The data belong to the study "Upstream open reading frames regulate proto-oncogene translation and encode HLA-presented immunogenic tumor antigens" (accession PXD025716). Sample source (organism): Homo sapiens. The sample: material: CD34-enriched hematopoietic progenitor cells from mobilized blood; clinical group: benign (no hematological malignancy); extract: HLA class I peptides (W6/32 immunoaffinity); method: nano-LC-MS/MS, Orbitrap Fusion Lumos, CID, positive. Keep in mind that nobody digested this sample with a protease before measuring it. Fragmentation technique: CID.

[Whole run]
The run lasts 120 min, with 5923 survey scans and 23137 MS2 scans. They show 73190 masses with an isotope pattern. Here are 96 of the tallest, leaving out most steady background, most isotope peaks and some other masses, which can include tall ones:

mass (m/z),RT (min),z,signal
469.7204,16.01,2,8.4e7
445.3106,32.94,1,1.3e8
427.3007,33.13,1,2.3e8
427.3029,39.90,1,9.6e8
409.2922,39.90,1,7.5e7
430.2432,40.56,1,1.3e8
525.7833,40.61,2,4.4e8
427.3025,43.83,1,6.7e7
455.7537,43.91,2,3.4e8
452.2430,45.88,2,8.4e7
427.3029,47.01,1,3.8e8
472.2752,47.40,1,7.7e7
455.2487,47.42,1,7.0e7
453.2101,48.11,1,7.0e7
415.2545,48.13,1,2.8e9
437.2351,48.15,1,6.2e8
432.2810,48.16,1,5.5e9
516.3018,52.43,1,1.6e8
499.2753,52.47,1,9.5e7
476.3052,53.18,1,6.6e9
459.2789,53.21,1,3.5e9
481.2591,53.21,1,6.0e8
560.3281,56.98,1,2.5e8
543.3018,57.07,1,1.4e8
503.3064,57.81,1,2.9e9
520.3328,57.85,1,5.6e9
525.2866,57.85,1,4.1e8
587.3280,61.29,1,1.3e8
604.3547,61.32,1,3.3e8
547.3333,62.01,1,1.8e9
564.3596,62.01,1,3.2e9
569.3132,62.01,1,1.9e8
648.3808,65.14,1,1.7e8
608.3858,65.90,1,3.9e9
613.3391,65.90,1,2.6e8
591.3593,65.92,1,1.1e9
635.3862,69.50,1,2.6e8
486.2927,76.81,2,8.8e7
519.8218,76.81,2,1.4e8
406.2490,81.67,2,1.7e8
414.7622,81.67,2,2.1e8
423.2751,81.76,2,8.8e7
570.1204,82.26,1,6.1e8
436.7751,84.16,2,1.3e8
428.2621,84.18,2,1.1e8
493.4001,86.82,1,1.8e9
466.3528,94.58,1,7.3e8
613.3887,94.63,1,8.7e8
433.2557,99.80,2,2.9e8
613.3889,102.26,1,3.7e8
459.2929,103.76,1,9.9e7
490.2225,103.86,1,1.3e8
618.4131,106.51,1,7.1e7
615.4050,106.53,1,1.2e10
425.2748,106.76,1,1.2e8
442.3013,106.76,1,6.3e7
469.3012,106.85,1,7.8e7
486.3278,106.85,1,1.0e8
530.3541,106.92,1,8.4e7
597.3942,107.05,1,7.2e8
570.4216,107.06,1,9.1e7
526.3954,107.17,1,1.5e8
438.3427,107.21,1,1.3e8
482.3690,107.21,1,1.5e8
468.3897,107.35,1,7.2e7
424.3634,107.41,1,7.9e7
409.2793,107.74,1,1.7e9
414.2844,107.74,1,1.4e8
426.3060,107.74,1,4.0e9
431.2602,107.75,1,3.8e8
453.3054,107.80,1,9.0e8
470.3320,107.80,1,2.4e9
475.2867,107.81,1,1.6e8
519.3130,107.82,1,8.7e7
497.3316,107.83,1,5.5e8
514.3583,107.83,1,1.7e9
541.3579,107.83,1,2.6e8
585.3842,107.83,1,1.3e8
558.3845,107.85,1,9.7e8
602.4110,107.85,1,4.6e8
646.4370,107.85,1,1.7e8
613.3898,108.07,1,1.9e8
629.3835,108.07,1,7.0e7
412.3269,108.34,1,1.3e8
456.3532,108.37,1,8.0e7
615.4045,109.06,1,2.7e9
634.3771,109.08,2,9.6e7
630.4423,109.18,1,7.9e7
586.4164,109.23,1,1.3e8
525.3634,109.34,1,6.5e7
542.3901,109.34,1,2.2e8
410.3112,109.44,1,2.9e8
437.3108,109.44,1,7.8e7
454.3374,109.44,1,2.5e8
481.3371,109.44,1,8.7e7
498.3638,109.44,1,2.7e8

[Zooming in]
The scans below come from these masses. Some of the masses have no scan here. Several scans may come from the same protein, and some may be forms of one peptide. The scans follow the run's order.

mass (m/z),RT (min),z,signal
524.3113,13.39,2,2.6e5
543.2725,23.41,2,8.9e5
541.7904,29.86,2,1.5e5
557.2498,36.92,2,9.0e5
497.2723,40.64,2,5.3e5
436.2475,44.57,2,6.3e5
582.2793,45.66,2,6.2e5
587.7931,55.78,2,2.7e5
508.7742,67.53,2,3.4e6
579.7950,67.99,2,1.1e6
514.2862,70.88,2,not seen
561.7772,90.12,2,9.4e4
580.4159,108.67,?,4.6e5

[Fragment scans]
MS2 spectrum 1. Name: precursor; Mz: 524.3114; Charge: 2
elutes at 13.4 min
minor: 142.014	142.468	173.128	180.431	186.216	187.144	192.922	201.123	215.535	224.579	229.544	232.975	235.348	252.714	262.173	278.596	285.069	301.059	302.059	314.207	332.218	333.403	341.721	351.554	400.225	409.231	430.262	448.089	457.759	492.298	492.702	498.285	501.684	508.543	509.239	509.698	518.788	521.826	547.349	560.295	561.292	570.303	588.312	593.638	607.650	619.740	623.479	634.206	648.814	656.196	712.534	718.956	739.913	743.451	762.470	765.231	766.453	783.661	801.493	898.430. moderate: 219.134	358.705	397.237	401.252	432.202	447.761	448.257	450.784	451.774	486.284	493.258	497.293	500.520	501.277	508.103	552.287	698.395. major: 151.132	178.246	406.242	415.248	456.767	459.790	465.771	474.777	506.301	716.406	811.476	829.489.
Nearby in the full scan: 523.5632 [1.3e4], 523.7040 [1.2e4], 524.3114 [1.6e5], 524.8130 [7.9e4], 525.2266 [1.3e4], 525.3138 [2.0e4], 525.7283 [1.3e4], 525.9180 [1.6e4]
Assignments: y2-18 at 201.123, y2 at 219.134, y3-18 at 314.207, y3 at 332.218, b6^2 at 358.705, b7-18^2 at 406.242, b7^2 at 415.248, int. SKIT at 430.262, y8-18^2 at 450.784, b8-18^2 at 456.767, y8^2 at 459.790, b8^2 at 465.771, b4 at 501.277, y5 at 547.349, b5-18 at 570.303, b5 at 588.312, b6-18 at 698.395, b6 at 716.406, y7 at 762.470, a7 at 801.493, b7-18 at 811.476, b7 at 829.489
Matches:
* ERSKSKITV - 0.99

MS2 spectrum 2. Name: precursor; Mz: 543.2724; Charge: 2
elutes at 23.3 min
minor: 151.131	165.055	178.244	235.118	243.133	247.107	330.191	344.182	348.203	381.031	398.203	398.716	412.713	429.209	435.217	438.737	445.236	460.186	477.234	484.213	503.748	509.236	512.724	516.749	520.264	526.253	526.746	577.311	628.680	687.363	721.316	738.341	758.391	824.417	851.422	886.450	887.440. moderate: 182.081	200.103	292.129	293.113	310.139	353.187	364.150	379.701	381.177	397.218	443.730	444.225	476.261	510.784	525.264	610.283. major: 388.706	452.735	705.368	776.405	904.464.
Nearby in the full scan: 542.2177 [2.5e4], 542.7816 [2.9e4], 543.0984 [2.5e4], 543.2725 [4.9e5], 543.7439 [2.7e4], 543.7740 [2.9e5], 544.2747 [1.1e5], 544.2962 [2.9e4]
Assignments: y1 at 182.081, int. QA at 200.103, b2 at 235.118, y2-18 at 292.129, y2-17 at 293.113, y2 at 310.139, b3-18 at 330.191, b6-18^2 at 344.182, b3 at 348.203, b6^2 at 353.187, y3-17 at 364.150, b7-18^2 at 379.701, y3 at 381.177, b7^2 at 388.706, int. QTQA at 429.209, b8-18^2 at 443.730, b8-17^2 at 444.225, b8^2 at 452.735, b4 at 476.261, y4 at 509.236, b5 at 577.311, y5 at 610.283, b6-18 at 687.363, b6 at 705.368, y6-17 at 721.316, y6 at 738.341, b7-18 at 758.391, b7 at 776.405, y7 at 851.422, b8-18 at 886.450, b8-17 at 887.440, b8 at 904.464
Matches:
* HPIQTQAQY - 0.99

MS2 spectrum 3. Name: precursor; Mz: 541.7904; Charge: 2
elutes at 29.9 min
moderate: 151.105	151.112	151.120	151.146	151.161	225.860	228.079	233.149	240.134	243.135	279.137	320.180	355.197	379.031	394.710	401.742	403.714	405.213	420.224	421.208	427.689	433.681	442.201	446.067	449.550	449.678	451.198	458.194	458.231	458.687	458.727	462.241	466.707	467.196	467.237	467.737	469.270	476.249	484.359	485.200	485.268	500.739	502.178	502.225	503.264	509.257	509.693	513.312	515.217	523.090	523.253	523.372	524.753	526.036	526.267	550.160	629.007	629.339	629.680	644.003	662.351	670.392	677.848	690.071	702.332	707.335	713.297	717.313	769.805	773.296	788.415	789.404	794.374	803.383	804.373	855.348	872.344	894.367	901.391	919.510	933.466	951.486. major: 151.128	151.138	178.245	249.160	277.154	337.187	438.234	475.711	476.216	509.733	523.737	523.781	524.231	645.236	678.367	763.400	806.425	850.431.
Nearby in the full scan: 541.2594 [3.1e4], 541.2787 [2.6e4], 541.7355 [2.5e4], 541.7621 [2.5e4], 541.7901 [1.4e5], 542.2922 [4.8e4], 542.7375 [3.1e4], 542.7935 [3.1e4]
Assignments: y2 at 233.149, a2 at 249.160, b2 at 277.154, y3 at 320.180, y7-18^2 at 394.710, y7^2 at 403.714, b3 at 405.213, b8-18^2 at 467.237, b5 at 662.351, y6 at 678.367, b6 at 763.400, y7-18 at 788.415, y7-17 at 789.404, y7 at 806.425, b7 at 850.431, y8 at 919.510, b8-18 at 933.466, b8 at 951.486
Matches:
* YLQKETSTL - 0.99

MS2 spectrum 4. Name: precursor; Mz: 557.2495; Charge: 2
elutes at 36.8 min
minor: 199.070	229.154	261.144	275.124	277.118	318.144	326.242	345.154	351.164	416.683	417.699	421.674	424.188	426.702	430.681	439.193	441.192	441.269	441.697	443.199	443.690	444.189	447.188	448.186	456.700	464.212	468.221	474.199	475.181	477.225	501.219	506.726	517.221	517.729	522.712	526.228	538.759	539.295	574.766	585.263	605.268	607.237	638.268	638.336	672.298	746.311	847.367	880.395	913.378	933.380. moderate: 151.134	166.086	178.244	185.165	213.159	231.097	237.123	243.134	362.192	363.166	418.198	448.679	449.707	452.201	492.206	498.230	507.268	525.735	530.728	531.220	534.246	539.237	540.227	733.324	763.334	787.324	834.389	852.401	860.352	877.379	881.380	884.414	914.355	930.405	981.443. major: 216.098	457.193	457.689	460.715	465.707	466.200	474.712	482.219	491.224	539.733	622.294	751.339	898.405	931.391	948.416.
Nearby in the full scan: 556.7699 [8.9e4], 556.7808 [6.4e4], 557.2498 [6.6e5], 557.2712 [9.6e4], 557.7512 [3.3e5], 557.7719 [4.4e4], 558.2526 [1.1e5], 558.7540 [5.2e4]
Assignments: y1 at 166.086, b2-17 at 199.070, b2 at 216.098, y2 at 237.123, int. FE at 277.118, b3-18 at 345.154, y3 at 351.164, b3 at 363.166, b7-17^2 at 430.681, b7^2 at 439.193, y7-17^2 at 441.192, y7^2 at 449.707, a4 at 464.212, b8-18^2 at 465.707, b8-17^2 at 466.200, b4-18 at 474.199, b8^2 at 474.712, b4-17 at 475.181, b4 at 492.206, y8^2 at 506.726, y4 at 507.268, y5-17 at 605.268, b5 at 607.237, y5 at 622.294, y6-18 at 733.324, b6-17 at 746.311, y6 at 751.339, b6 at 763.334, b7-17 at 860.352, b7 at 877.379, y7-18 at 880.395, y7-17 at 881.380, y7 at 898.405, b8-18 at 930.405, b8-17 at 931.391, b8 at 948.416
Matches:
* TNFEDRNAF - 0.99

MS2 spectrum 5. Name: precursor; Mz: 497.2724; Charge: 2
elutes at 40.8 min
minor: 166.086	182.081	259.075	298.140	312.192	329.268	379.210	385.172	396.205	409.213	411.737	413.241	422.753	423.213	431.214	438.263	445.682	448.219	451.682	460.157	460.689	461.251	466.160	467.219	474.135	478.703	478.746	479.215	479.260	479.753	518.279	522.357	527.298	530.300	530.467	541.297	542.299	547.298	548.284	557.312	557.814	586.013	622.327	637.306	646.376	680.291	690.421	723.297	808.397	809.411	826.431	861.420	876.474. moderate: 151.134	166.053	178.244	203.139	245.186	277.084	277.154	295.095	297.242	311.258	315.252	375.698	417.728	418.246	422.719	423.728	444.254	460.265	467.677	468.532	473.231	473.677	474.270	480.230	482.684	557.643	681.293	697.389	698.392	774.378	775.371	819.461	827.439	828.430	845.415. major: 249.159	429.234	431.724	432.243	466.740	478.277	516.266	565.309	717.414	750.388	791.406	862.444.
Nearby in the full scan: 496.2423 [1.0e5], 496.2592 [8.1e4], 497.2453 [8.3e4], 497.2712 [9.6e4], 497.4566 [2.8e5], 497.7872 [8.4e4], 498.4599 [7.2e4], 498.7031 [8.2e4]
Assignments: y2 at 203.139, int. PEA at 298.140, b3 at 379.210, int. SPEA at 385.172, b7^2 at 396.205, b8-18^2 at 422.719, b8-17^2 at 423.213, y4 at 429.234, b8^2 at 431.724, b4-18 at 460.265, b4-17 at 461.251, b4 at 478.277, y5 at 516.266, b5-18 at 547.298, b5-17 at 548.284, b5 at 565.309, b7-17 at 774.378, b7 at 791.406, b8-17 at 845.415, b8 at 862.444
Matches:
* QHLVSPEAL - 0.99
Probable co-eluting peptide: TPITQGVEM(ox), charge 2, m/z 496.24; its peaks: y1 at 166.053, y2 at 295.095, b3 at 312.192, b4 at 413.241, b5 at 541.297, y6 at 680.291, b7 at 697.389, b8 at 826.431

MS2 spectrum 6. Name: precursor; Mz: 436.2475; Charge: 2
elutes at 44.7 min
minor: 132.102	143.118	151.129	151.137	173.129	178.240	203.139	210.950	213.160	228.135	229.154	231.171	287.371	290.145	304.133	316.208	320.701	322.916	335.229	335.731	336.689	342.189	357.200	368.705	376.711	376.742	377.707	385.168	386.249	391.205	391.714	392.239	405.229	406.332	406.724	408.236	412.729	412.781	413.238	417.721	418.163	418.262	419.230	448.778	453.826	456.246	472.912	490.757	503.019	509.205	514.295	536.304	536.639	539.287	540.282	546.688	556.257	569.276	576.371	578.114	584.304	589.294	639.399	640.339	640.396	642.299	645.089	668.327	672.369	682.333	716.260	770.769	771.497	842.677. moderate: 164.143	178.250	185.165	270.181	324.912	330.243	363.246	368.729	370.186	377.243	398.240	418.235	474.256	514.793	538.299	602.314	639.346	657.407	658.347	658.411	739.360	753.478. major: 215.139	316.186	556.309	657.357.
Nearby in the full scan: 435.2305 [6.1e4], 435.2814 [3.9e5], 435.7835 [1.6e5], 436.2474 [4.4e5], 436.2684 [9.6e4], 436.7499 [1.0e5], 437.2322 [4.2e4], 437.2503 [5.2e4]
Assignments: a2 at 143.118, int. LV-28 at 185.165, int. LV at 213.160, y2 at 215.139, int. VQ at 228.135, b3 at 270.181, y3 at 316.186, b4 at 398.240, y5-18 at 456.246, y5 at 474.256, b6-18 at 538.299, b6-17 at 539.287, b6 at 556.309, y6-18 at 584.304, y6 at 602.314, b7-18 at 639.346, b7 at 657.357
Matches:
* GLVQGTTPV - 0.98

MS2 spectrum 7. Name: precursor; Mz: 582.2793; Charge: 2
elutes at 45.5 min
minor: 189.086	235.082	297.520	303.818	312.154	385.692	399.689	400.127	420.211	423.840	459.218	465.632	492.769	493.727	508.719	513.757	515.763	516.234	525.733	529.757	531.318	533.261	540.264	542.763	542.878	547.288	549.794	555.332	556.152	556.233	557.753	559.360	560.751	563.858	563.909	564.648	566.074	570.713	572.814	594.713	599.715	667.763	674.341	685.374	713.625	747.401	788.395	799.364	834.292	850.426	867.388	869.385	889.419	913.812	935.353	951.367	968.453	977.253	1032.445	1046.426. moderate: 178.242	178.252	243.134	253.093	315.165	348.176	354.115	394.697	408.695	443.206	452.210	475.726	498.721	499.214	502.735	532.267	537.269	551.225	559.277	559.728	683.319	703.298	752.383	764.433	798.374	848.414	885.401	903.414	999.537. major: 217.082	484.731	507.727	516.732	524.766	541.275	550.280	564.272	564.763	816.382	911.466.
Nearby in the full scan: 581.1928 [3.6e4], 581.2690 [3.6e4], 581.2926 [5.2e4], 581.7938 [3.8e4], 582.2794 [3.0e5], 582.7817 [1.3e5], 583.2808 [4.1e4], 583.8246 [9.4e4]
Assignments: int. SE-28 at 189.086, int. SE at 217.082, b2-18 at 235.082, y2-18 at 243.134, b2 at 253.093, y3 at 348.176, b6-18^2 at 399.689, b3 at 400.127, b6^2 at 408.695, b7-18^2 at 443.206, b7^2 at 452.210, y8-64^2 at 492.769, b8-18^2 at 507.727, y8-18^2 at 515.763, b8^2 at 516.732, y8^2 at 524.766, precursor-64^2 at 550.280, b4 at 556.233, b5 at 703.298, y6-17 at 747.401, b6-64 at 752.383, y6 at 764.433, b6-18 at 798.374, b6 at 816.382, b7-18 at 885.401, b7 at 903.414, y7 at 911.466, b8-64 at 968.453
Matches:
* DHM(ox)RFISEL - 0.99

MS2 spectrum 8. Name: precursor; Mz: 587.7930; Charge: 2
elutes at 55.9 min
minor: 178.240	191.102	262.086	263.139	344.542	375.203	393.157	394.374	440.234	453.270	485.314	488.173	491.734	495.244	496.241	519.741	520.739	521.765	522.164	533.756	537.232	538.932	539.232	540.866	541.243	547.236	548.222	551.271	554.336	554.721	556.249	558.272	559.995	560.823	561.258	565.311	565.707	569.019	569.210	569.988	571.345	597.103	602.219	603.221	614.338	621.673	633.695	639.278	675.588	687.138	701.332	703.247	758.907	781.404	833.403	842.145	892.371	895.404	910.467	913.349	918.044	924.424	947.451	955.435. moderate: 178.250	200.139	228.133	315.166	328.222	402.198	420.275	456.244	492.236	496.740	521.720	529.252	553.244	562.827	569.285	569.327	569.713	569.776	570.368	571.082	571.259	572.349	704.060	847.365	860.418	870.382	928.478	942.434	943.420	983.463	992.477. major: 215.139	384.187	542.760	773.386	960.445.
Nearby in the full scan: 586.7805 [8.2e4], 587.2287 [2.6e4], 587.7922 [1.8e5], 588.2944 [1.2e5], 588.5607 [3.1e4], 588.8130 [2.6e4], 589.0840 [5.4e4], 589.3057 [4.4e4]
Assignments: a2 at 200.139, y2 at 215.139, b2 at 228.133, int. NM(ox) at 262.086, b3 at 315.166, y3 at 328.222, b4-18 at 384.187, b4 at 402.198, y7 at 773.386, b8 at 847.365, y8 at 860.418, b9-18 at 942.434, b9-17 at 943.420, y9 at 947.451, b9 at 960.445
Matches:
* NLSSPSNM(ox)LPV - 0.99
Probable co-eluting peptide: NMFGTKFETV, charge 2, m/z 587.28; its peaks: b3 at 393.157, y4 at 495.244, y7 at 781.404, y8 at 928.478, b8 at 955.435

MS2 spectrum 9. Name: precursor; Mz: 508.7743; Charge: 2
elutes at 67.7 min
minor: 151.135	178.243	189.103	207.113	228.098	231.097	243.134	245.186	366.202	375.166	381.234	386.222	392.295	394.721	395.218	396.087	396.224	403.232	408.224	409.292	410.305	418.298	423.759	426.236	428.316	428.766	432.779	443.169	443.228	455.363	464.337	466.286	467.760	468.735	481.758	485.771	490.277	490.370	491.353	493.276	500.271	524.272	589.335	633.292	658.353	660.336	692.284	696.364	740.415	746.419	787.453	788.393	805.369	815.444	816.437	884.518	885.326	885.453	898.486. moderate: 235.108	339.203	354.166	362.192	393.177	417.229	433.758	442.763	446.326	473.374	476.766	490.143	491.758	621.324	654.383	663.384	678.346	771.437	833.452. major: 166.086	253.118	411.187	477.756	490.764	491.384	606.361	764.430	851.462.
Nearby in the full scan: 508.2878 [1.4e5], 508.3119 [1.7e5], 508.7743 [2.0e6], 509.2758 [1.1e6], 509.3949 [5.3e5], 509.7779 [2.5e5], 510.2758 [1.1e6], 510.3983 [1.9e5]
Assignments: y1 at 166.086, y2-18 at 235.108, y2 at 253.118, b3 at 339.203, y3 at 354.166, y4-18 at 393.177, b4 at 396.224, y4 at 411.187, b5 at 493.276, y5 at 524.272, b6-17 at 589.335, b6 at 606.361, y6 at 621.324, y7-18 at 660.336, b7 at 663.384, y7 at 678.346, b8-18 at 746.419, b8 at 764.430, y8-18 at 788.393, b9-18 at 833.452, b9 at 851.462, y9-18 at 885.453
Matches:
* LPQGPLGTSF - 0.99

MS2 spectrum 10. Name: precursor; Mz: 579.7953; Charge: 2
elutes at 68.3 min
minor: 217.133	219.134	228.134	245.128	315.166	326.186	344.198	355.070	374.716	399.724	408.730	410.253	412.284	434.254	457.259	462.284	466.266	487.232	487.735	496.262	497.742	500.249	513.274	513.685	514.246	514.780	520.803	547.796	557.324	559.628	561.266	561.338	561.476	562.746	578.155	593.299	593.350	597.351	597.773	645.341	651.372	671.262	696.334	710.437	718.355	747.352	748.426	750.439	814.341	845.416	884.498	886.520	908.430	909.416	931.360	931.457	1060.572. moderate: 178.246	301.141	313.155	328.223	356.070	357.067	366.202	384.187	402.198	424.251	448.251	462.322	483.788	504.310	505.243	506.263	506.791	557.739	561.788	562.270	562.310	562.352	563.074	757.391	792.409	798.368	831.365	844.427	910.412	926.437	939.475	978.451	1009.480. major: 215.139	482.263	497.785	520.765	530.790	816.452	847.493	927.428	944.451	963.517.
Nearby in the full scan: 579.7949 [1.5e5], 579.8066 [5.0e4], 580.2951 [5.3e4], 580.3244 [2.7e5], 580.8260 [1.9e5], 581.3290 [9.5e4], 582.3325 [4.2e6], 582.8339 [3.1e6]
Compared with scan 8, the neutral mass is about 16.00 Da lighter. The peaks in common include scan 8's b2, b3, b4, y2 and y3. Moved by the same mass: scan 8's b8 to 831.365, b9 to 944.451, y7 to 757.391, y8 to 844.427, y9 to 931.457.
Assignments: y2 at 215.139, b2 at 228.134, b3 at 315.166, y3 at 328.223, b4-18 at 384.187, b4 at 402.198, y7 at 757.391, b8-17 at 814.341, b8 at 831.365, y8 at 844.427, b9-18 at 926.437, b9-17 at 927.428, y9 at 931.457, b9 at 944.451
Matches:
* NLSSPSNMLPV - 0.99

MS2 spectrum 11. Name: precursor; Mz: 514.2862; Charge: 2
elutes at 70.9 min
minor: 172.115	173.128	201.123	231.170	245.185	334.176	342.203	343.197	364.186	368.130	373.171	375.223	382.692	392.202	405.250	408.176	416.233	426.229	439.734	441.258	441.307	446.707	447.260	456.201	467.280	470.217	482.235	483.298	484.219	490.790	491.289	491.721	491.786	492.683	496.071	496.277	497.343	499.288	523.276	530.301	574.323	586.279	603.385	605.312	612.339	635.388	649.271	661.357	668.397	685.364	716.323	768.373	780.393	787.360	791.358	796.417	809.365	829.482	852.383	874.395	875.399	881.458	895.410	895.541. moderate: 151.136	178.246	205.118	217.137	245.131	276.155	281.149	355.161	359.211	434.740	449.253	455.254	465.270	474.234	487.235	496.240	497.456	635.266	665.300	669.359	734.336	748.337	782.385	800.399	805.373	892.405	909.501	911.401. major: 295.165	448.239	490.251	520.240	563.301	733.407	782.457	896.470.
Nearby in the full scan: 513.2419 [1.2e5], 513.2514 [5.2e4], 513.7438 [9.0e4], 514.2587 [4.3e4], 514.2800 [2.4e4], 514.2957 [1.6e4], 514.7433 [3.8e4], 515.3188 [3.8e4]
Assignments: y2 at 295.165, int. GLY at 334.176, b3 at 359.211, b4 at 416.233, b8-18^2 at 439.734, y4-18 at 447.260, y4 at 465.270, b5 at 563.301, y5 at 612.339, y6 at 669.359, b7 at 733.407, y7 at 800.399, b8 at 896.470
Matches:
* KVMGFGLYL - 0.99
Probable co-eluting peptide: MLFGHPLLV, charge 2, m/z 513.79; its peaks: y2 at 231.170, b2 at 245.131, b3 at 392.202, y4 at 441.307, b5 at 586.279, y6 at 635.388, y7 at 782.457, b7 at 796.417, y8 at 895.541, b8 at 909.501

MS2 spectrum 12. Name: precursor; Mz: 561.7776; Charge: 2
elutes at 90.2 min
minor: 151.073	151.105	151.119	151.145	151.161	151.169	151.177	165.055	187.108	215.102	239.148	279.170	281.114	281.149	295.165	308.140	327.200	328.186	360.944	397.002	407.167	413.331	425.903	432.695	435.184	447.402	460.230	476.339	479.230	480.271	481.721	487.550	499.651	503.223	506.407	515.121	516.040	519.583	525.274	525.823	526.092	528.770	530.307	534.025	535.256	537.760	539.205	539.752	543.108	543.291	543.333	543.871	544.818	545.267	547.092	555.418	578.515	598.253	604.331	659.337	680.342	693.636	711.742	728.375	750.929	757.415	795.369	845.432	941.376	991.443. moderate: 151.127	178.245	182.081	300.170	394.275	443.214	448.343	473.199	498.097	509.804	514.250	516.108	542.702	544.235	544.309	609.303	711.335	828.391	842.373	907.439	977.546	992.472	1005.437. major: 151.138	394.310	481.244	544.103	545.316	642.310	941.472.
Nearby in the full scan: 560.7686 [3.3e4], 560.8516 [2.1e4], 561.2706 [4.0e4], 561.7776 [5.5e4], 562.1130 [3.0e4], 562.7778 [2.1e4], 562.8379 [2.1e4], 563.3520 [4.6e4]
Assignments: y1 at 182.081, a2 at 187.108, b2 at 215.102, y2 at 295.165, b3 at 328.186, b4 at 443.214, y3 at 481.244, b5 at 514.250, y4 at 609.303, b6 at 642.310, y5 at 680.342, y6 at 795.369, b7 at 828.391, b8 at 941.472
Matches:
* DVLDAQWLY - 0.99

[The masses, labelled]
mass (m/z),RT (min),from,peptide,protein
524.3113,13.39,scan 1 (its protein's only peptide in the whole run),ERSKSKITV,RPL22 (rests on one peptide)
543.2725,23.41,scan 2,HPIQTQAQY,LARP4
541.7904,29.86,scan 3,YLQKETSTL,LARP4
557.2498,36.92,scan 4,TNFEDRNAF,CYFIP1 (or a close relative)
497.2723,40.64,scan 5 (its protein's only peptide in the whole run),QHLVSPEAL,CSNK2A1 (or a close relative) (rests on one peptide)
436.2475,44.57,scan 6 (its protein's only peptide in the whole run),GLVQGTTPV,PHGDH (rests on one peptide)
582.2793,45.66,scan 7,DHM(ox)RFISEL,CYFIP1
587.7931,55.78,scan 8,NLSSPSNM(ox)LPV,CLINT1
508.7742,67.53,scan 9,LPQGPLGTSF,TXNIP
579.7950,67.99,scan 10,NLSSPSNMLPV,CLINT1
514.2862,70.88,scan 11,KVMGFGLYL,CYFIP1 (or a close relative)
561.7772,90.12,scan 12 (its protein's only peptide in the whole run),DVLDAQWLY,DKC1 (rests on one peptide)
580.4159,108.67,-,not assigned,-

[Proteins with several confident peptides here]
- Scans 2 and 3: 2 peptides of La-related protein 4 (LARP4, Q71RC2). These scans cover residues 293-301 and 425-433 of its 724 residues.
- Scans 4, 7 and 11: 3 peptides of Cytoplasmic FMR1-interacting protein 1 (CYFIP1, Q7L576). These scans cover residues 44-52, 265-273 and 355-363 of its 1253 residues. 2 of the peptides could also come from a close relative.